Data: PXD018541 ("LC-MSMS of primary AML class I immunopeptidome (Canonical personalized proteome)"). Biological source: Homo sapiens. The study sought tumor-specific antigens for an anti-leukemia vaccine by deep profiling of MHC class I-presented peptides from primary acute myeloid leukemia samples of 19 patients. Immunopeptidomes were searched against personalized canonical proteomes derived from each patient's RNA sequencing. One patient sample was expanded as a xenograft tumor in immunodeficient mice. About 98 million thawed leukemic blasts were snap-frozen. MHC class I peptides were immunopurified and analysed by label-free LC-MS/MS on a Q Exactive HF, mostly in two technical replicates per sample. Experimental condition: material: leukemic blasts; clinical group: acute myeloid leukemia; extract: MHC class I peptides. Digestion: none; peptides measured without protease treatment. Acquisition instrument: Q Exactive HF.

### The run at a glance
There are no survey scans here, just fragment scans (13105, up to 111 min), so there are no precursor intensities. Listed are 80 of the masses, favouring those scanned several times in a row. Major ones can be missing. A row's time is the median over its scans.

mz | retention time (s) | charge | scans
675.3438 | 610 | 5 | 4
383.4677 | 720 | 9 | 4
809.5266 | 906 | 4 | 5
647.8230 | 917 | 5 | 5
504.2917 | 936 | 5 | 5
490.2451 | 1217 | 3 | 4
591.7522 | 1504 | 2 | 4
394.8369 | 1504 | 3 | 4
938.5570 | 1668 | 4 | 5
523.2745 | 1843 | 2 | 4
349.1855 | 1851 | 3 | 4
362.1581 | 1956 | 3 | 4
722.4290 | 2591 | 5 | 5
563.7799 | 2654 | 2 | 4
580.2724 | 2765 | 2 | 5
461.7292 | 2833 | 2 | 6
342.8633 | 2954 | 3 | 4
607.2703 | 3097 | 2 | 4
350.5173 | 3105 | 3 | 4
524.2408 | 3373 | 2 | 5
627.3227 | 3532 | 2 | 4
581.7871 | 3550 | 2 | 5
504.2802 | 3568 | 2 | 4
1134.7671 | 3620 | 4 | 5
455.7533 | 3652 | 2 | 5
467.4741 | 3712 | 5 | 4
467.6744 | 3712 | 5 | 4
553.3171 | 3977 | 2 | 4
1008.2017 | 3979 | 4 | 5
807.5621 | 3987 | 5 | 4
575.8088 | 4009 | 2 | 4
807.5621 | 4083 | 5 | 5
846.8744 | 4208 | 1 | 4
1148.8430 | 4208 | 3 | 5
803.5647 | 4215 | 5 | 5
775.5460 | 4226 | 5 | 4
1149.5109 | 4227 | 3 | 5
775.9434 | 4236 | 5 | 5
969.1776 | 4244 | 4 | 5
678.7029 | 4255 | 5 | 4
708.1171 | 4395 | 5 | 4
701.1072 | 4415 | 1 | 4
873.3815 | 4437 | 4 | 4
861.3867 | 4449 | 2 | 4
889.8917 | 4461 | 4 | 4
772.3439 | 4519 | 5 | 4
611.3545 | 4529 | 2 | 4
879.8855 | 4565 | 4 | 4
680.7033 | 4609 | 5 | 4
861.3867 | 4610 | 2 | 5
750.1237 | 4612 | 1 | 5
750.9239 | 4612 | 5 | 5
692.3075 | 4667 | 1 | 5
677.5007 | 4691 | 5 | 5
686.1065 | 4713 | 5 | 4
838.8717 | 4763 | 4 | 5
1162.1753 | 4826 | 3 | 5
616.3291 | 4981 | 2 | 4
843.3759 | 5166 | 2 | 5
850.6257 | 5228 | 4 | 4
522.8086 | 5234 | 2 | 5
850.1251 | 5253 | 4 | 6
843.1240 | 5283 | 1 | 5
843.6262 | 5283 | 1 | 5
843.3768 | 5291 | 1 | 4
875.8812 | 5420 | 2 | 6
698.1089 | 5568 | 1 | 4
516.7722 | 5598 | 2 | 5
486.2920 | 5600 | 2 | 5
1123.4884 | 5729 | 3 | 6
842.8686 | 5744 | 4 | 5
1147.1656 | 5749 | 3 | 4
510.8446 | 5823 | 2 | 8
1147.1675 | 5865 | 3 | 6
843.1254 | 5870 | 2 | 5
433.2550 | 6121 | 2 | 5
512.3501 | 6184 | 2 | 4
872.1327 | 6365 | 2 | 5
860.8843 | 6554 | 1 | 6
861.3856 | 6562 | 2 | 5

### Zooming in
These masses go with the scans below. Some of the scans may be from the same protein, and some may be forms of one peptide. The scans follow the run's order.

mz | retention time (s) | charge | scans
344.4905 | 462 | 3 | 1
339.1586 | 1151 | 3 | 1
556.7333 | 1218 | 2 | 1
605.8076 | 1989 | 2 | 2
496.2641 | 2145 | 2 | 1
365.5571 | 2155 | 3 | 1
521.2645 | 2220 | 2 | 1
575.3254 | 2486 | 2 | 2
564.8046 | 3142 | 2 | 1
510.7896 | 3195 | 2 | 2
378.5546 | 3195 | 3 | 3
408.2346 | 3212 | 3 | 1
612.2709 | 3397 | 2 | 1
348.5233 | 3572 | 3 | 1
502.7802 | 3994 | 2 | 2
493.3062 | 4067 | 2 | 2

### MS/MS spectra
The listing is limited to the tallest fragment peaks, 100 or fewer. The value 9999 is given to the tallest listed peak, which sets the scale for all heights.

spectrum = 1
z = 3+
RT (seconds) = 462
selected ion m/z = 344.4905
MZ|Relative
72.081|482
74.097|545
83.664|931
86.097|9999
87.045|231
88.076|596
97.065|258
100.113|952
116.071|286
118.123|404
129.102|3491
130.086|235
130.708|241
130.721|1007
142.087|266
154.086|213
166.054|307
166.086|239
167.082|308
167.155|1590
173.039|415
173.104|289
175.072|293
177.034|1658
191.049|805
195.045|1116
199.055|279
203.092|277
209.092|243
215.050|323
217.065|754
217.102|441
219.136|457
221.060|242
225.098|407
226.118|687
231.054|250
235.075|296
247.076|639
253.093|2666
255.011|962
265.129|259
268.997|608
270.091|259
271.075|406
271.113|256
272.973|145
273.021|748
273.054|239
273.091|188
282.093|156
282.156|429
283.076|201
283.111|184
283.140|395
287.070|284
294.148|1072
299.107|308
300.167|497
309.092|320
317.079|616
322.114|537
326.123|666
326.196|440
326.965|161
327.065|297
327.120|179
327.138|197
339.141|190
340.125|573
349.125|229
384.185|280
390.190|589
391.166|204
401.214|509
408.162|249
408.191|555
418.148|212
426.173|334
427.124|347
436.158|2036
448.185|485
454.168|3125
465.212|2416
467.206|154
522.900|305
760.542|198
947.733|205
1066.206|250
Best candidate: DHSNIGNKM[Oxidation] [99%]
Peaks accounted for:
86.097 imm(L/I)
166.054 y1
225.098 a2
253.093 b2
294.148 y2
300.167 GNK internal
322.114 b3-H2O
339.141 HSN internal
340.125 b3
390.190 y7++
391.166 y3-NH3
401.214 y4-CH4SO
408.191 y3
426.173 a4
436.158 b4-H2O
448.185 y4-NH3
454.168 b4
465.212 y4

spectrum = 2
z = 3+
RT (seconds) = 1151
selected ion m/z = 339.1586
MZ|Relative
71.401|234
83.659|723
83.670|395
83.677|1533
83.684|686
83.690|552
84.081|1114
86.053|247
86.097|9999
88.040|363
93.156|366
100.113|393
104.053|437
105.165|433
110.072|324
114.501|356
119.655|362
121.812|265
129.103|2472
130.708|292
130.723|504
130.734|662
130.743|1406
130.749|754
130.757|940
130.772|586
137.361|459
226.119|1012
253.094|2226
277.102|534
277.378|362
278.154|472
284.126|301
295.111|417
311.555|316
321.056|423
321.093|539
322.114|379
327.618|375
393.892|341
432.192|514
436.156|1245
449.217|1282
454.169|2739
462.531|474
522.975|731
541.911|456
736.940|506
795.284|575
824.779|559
Relative to scan 1, this peptide measures about 16.00 Da lighter. Recurring here: scan 1's b2 and b4. Moved by the same mass: that scan's y2 to 278.154, y4 to 449.217.
Best candidate: DHSNIGNKM [99%]
Peaks accounted for:
84.081 imm(K-NH3)
86.097 imm(L/I)
88.040 a1
104.053 imm(M)
110.072 imm(H)
226.119 y6+++
253.094 b2
278.154 y2
322.114 b3-H2O
432.192 y4-NH3
436.156 b4-H2O
449.217 y4
454.169 b4

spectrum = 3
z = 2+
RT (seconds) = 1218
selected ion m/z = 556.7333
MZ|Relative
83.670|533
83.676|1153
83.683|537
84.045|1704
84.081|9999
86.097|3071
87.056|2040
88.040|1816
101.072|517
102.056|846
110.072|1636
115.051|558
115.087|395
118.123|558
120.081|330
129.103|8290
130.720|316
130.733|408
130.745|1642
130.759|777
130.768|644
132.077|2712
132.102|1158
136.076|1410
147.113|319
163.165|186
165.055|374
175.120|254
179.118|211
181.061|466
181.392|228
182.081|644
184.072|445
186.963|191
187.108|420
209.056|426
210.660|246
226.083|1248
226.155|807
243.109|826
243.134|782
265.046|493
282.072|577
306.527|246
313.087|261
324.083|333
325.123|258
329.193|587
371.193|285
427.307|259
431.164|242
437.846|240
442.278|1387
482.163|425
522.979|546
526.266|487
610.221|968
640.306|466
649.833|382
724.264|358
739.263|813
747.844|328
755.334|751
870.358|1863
Best candidate: NQDDNHQEL [99%]
Peaks accounted for:
84.045 imm(E-H2O)
86.097 imm(L/I)
87.056 a1
88.040 imm(D)
101.072 imm(Q)
102.056 imm(E)
110.072 imm(H)
132.102 y1
226.083 b2-NH3
243.109 b2
243.134 y2-H2O
371.193 y3-H2O
482.163 DDNH internal
526.266 y4
640.306 y5
724.264 b6
755.334 y6
870.358 y7

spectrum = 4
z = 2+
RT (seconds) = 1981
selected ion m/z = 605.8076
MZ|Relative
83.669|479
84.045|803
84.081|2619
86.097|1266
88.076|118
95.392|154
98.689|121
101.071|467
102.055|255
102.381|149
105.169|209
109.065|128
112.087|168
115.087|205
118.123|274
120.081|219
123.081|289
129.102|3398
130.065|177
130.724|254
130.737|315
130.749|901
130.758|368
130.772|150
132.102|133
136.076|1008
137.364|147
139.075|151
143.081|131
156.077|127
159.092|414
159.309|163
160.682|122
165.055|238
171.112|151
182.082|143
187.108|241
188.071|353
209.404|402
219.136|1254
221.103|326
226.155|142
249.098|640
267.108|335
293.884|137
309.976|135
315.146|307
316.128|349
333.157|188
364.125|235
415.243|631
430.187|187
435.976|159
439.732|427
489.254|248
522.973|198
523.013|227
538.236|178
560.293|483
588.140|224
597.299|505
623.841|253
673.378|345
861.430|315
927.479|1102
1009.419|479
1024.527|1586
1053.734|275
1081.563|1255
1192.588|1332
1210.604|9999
Best candidate: EHDRIARQW [99%]
Peaks accounted for:
84.045 imm(E-H2O)
86.097 imm(L/I)
101.071 imm(Q)
102.055 a1
112.087 imm(R-NH3)
159.092 imm(W)
249.098 b2-H2O
267.108 b2
315.146 y2-H2O
316.128 y2-NH3
333.157 y2
364.125 b3-H2O
415.243 y6++
439.732 b7++
489.254 y3
538.236 b4
560.293 y4
597.299 parent-NH3++
673.378 y5
861.430 b7-NH3
927.479 y7-NH3
1081.563 y8
1210.604 parent

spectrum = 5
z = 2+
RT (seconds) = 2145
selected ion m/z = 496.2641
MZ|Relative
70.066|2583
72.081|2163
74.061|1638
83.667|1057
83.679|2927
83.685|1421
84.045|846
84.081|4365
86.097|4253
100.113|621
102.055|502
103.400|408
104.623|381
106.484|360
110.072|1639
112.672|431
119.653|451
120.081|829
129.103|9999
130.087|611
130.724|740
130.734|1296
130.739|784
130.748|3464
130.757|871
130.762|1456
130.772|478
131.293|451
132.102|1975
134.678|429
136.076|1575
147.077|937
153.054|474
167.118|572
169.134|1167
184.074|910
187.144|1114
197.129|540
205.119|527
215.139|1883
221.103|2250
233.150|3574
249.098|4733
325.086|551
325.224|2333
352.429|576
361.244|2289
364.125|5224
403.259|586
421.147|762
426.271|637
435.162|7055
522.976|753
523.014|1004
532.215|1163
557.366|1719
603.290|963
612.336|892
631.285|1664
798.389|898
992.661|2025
Best candidate: [Gln->pyro-Glu]-QHDAPVKTI [99%]
Peaks accounted for:
70.066 imm(P)
72.081 imm(V)
74.061 imm(T)
84.045 a1
84.081 imm(K-NH3)
86.097 imm(L/I)
110.072 imm(H)
132.102 y1
169.134 PV-CO internal
197.129 PV internal
215.139 y2-H2O
221.103 a2
233.150 y2
249.098 b2
325.224 PVK internal
361.244 y3
364.125 b3
426.271 PVKT internal
435.162 b4
532.215 b5
557.366 y5
603.290 a6
631.285 b6

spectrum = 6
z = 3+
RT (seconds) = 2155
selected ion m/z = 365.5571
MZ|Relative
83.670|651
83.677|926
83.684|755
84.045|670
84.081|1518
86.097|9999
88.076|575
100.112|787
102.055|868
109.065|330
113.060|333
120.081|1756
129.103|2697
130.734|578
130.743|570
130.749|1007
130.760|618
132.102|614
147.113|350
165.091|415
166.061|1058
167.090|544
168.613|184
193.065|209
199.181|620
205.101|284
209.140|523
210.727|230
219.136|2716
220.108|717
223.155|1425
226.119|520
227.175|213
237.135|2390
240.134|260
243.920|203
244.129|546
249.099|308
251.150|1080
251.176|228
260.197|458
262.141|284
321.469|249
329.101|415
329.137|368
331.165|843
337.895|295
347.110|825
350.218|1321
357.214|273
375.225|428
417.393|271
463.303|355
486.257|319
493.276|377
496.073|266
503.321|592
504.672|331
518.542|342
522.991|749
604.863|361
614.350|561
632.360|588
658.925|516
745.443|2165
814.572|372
Best candidate: VHIIEKDKI [99%]
Peaks accounted for:
84.045 imm(E-H2O)
84.081 imm(K-NH3)
86.097 imm(L/I)
102.055 imm(E)
132.102 y1
209.140 a2
237.135 b2
260.197 y2
350.218 b3
357.214 y3-H2O
375.225 y3
463.303 b4
486.257 IEKD internal
493.276 HIIE internal
503.321 y4
614.350 y5-H2O
632.360 y5
745.443 y6

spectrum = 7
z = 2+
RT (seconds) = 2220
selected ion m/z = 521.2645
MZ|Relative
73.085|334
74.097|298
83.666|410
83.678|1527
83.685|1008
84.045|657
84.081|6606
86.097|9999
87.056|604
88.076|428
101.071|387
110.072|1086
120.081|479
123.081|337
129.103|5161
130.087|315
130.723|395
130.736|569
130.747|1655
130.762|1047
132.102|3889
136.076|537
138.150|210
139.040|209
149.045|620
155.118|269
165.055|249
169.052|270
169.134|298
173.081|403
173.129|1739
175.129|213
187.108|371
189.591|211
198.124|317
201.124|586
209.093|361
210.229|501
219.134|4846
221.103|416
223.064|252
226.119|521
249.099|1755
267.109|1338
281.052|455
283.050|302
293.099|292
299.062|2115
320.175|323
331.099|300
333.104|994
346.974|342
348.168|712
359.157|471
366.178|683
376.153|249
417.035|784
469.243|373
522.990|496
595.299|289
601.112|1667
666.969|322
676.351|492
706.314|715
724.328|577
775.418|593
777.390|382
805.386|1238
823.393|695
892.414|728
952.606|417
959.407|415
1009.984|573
Best candidate: EHVKDDVSI [99%]
Peaks accounted for:
84.045 imm(E-H2O)
84.081 imm(K-NH3)
86.097 imm(L/I)
110.072 imm(H)
132.102 y1
187.108 VS internal
201.124 y2-H2O
219.134 y2
249.099 b2-H2O
267.109 b2
348.168 b3-H2O
359.157 KDD internal
366.178 b3
676.351 y6
706.314 b6-H2O
724.328 b6
775.418 y7
805.386 b7-H2O
823.393 b7
892.414 b8-H2O

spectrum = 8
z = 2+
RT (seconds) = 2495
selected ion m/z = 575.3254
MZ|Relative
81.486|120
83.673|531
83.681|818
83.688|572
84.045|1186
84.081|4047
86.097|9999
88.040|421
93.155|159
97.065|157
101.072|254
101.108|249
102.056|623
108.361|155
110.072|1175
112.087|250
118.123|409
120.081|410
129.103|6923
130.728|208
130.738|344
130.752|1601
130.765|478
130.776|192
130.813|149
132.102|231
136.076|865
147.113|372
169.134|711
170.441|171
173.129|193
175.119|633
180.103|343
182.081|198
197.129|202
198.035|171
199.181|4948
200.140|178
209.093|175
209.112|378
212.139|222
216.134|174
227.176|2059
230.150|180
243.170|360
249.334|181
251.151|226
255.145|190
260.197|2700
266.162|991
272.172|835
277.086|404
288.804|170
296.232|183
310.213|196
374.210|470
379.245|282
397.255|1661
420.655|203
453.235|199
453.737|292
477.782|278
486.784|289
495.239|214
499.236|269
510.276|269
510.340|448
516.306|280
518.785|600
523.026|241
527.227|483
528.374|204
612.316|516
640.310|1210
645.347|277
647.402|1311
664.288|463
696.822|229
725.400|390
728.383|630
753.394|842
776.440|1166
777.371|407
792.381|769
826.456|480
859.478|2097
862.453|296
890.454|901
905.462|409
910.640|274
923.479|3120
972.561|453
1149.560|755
Best candidate: ILM[Oxidation]EHIHKL [99%]
Peaks accounted for:
84.045 imm(E-H2O)
84.081 imm(K-NH3)
86.097 imm(L/I)
101.108 imm(K)
102.056 imm(E)
110.072 imm(H)
132.102 y1
199.181 a2
227.176 b2
243.170 y2-NH3
251.151 HI internal
260.197 y2
266.162 HK internal
277.086 M[Oxidation]E internal
310.213 b3-CH4SO
374.210 b3
379.245 y3-H2O
397.255 y3
453.235 y7-H2O++
486.784 y8-CH4SO++
510.276 y8-NH3++
510.340 y4
516.306 HIHK internal
518.785 y8++
527.227 LM[Oxidation]EH internal
612.316 a5
640.310 b5
647.402 y5
725.400 a6
753.394 b6
776.440 y6
826.456 b7-CH4SO
859.478 y7-CH4SO
890.454 b7
905.462 y7-H2O
923.479 y7
972.561 y8-CH4SO

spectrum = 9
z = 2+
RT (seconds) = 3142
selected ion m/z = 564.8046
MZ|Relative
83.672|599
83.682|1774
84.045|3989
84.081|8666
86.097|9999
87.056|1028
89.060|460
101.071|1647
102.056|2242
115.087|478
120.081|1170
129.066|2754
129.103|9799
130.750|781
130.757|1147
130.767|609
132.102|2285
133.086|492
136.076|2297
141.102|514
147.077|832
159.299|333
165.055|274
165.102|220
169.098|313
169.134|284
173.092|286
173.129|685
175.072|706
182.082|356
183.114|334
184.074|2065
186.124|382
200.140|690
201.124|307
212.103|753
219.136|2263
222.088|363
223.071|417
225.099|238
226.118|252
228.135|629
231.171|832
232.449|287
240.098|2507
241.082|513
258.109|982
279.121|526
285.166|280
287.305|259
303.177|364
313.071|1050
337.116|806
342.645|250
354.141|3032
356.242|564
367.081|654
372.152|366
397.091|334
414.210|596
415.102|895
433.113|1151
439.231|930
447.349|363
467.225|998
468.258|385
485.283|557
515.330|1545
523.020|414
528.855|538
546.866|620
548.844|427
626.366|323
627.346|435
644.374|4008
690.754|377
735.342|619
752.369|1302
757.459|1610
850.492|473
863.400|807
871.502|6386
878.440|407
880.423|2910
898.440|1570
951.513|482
Best candidate: EQNLERQVL [99%]
Peaks accounted for:
84.045 imm(E-H2O)
86.097 imm(L/I)
87.056 imm(N)
101.071 imm(Q)
102.056 a1
132.102 y1
231.171 y2
240.098 b2-H2O
241.082 b2-NH3
258.109 b2
354.141 b3-H2O
372.152 b3
414.210 ERQ internal
467.225 b4-H2O
515.330 y4
626.366 y5-H2O
627.346 y5-NH3
644.374 y5
752.369 b6-H2O
757.459 y6
871.502 y7
880.423 b7-H2O
898.440 b7

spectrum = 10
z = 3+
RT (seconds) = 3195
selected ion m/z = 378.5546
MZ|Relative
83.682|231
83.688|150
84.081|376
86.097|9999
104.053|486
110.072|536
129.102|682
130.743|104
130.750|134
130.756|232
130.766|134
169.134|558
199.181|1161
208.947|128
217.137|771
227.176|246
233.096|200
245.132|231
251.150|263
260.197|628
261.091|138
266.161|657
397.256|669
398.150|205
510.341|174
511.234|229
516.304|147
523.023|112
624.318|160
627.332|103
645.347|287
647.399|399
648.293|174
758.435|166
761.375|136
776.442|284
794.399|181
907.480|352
Against scan 8, this peptide measures about 15.99 Da lighter. Shared peaks include that scan's b2, y2, y3, y4, y5 and y6. Moved by the same mass: that scan's b5 to 624.318, y7 to 907.480.
Best candidate: ILMEHIHKL [99%]
Peaks accounted for:
84.081 imm(K-NH3)
86.097 imm(L/I)
104.053 imm(M)
110.072 imm(H)
199.181 a2
217.137 LM-CO internal
227.176 b2
233.096 ME-CO internal
245.132 LM internal
251.150 HI internal
260.197 y2
261.091 ME internal
266.161 HK internal
397.256 y3
398.150 MEH internal
510.341 y4
511.234 LMEH internal
516.304 HIHK internal
624.318 b5
647.399 y5
758.435 y6-H2O
776.442 y6
907.480 y7

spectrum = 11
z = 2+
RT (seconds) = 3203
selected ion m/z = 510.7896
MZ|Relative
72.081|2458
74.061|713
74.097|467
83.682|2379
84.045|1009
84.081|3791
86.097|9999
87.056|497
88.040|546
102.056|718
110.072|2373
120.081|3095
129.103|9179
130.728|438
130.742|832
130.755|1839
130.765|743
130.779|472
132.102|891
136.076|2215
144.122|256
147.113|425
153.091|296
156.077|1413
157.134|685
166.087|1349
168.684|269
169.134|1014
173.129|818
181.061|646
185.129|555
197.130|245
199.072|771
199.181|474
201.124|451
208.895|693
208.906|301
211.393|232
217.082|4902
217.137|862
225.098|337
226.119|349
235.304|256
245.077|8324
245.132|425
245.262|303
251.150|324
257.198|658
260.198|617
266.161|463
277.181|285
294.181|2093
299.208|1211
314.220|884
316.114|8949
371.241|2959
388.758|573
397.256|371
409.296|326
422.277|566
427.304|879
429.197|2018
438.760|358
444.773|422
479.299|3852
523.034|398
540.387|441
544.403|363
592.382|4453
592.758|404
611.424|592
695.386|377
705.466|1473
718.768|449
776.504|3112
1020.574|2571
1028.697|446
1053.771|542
Best candidate: DEALIGKKF [99%]
Peaks accounted for:
84.045 imm(E-H2O)
84.081 imm(K-NH3)
86.097 imm(L/I)
88.040 a1
102.056 imm(E)
120.081 imm(F)
157.134 AL-CO internal
166.087 y1
185.129 AL internal
217.082 a2
245.077 b2
257.198 KK internal
294.181 y2
299.208 IGK internal
314.220 GKK internal
316.114 b3
388.758 y7++
422.277 y3
427.304 IGKK internal
429.197 b4
479.299 y4
592.382 y5
705.466 y6
776.504 y7
1020.574 parent

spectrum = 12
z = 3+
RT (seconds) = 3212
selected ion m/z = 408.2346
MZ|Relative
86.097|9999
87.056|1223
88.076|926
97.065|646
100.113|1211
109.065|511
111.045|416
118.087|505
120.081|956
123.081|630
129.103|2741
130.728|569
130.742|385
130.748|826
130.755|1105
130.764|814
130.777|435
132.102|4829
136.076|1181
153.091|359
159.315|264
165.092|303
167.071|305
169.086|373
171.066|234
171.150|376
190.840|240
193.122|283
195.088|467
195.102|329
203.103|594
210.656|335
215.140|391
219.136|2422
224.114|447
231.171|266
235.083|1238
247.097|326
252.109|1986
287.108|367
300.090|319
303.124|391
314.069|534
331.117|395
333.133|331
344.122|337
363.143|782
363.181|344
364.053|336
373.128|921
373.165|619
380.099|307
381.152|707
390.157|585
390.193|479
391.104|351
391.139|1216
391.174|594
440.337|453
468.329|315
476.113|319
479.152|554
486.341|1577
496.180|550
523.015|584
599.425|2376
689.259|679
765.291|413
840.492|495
Best candidate: NHEDKIRVVL [99%]
Peaks accounted for:
86.097 imm(L/I)
87.056 a1
132.102 y1
224.114 a2
231.171 y2
235.083 b2-NH3
252.109 b2
363.143 b3-H2O
381.152 b3
468.329 y4-H2O
479.152 b4-NH3
486.341 y4
496.180 b4
599.425 y5

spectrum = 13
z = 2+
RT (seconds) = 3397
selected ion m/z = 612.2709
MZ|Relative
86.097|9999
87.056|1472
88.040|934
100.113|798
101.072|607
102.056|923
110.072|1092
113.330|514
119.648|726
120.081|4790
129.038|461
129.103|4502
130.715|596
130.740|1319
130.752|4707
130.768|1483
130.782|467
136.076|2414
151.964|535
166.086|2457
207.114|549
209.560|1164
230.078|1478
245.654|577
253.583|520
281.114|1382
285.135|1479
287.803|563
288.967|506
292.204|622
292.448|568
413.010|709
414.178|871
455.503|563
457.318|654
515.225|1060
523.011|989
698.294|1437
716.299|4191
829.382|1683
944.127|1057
Best candidate: FHETSNINDF [99%]
Peaks accounted for:
86.097 imm(L/I)
87.056 imm(N)
88.040 imm(D)
102.056 imm(E)
110.072 imm(H)
120.081 imm(F)
166.086 y1
230.078 ND internal
281.114 y2
285.135 b2
414.178 b3
515.225 b4
698.294 b6-H2O
716.299 b6
829.382 b7

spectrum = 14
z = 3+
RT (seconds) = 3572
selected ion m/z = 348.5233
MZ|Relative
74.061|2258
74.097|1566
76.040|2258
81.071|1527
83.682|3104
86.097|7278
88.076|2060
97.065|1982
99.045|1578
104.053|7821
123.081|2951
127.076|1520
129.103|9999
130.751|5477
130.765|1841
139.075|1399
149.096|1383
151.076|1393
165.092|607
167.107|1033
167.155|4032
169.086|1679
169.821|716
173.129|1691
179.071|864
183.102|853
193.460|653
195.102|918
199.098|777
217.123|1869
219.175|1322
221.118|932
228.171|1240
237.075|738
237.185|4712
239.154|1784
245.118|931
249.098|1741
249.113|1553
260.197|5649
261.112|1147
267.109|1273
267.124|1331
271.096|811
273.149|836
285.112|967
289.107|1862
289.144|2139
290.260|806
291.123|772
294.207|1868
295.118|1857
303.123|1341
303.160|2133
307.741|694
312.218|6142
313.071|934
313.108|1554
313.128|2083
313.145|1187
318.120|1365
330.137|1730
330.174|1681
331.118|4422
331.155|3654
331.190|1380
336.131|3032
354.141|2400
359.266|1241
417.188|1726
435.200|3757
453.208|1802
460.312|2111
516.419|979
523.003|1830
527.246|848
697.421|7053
Best candidate: EHSVMTVKL [99%]
Peaks accounted for:
74.061 imm(T)
86.097 imm(L/I)
104.053 imm(M)
249.098 b2-H2O
260.197 y2
267.109 b2
336.131 b3-H2O
354.141 b3
359.266 y3
435.200 b4-H2O
453.208 b4
460.312 y4

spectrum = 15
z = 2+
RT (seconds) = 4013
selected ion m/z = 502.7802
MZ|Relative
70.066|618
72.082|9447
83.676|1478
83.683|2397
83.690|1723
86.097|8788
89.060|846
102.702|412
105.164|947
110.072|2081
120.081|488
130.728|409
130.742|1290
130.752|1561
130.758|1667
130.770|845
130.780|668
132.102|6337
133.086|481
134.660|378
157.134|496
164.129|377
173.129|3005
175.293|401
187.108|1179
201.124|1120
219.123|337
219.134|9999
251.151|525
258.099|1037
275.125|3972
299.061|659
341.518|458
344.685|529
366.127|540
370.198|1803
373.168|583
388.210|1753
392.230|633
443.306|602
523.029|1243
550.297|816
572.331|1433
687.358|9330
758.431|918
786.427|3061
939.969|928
Best candidate: HHILADVSL [99%]
Peaks accounted for:
72.082 imm(V)
86.097 imm(L/I)
110.072 imm(H)
132.102 y1
187.108 VS internal
201.124 y2-H2O
219.134 y2
251.151 b4++
275.125 b2
370.198 b3-H2O
388.210 b3
572.331 b5
687.358 b6
758.431 a7
786.427 b7

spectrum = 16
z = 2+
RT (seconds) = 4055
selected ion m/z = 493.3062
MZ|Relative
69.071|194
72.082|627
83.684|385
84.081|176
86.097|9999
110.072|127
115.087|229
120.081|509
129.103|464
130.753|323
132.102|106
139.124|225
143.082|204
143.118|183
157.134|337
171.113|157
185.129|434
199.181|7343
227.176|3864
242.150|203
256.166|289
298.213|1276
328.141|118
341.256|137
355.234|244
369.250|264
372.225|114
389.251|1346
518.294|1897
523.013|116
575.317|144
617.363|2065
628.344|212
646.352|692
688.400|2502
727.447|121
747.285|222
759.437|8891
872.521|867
Best candidate: ILAAVETRL [99%]
Peaks accounted for:
72.082 imm(V)
86.097 imm(L/I)
115.087 AA-CO internal
132.102 y1
143.082 AA internal
143.118 AV-CO internal
157.134 LA-CO internal
171.113 AV internal
185.129 LA internal
199.181 a2
227.176 b2
242.150 AAV internal
256.166 LAA internal
298.213 b3
341.256 a4
355.234 LAAV internal
369.250 b4
372.225 y3-NH3
389.251 y3
518.294 y4
617.363 y5
688.400 y6
759.437 y7
872.521 y8

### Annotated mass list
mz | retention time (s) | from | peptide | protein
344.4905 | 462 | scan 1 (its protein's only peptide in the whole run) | DHSNIGNKM[Oxidation] | RBM5 (rests on one peptide)
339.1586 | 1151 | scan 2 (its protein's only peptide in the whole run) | DHSNIGNKM | RBM5 (rests on one peptide)
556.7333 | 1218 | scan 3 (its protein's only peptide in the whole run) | NQDDNHQEL | VPS16 (rests on one peptide)
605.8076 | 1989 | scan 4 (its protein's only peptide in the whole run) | EHDRIARQW | UBE2E3 (rests on one peptide)
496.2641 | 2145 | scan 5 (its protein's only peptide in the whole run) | [Gln->pyro-Glu]-QHDAPVKTI | RAE1 (rests on one peptide)
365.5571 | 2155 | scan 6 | VHIIEKDKI | PSMB3
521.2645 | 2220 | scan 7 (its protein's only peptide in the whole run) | EHVKDDVSI | EPRS1 (rests on one peptide)
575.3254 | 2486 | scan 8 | ILM[Oxidation]EHIHKL | RPL19
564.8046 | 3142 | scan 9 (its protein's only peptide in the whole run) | EQNLERQVL | GSE1 (rests on one peptide)
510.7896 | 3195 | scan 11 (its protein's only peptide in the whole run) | DEALIGKKF | CHD2 (rests on one peptide)
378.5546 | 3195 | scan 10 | ILMEHIHKL | RPL19
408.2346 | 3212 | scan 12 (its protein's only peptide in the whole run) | NHEDKIRVVL | EHD1 (rests on one peptide)
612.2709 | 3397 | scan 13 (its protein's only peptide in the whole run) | FHETSNINDF | GLUL (rests on one peptide)
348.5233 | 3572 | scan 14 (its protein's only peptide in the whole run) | EHSVMTVKL | DYNC2H1 (rests on one peptide)
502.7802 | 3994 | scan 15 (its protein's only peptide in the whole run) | HHILADVSL | EEF2K (rests on one peptide)
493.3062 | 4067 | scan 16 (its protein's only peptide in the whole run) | ILAAVETRL | FBXO28 (rests on one peptide)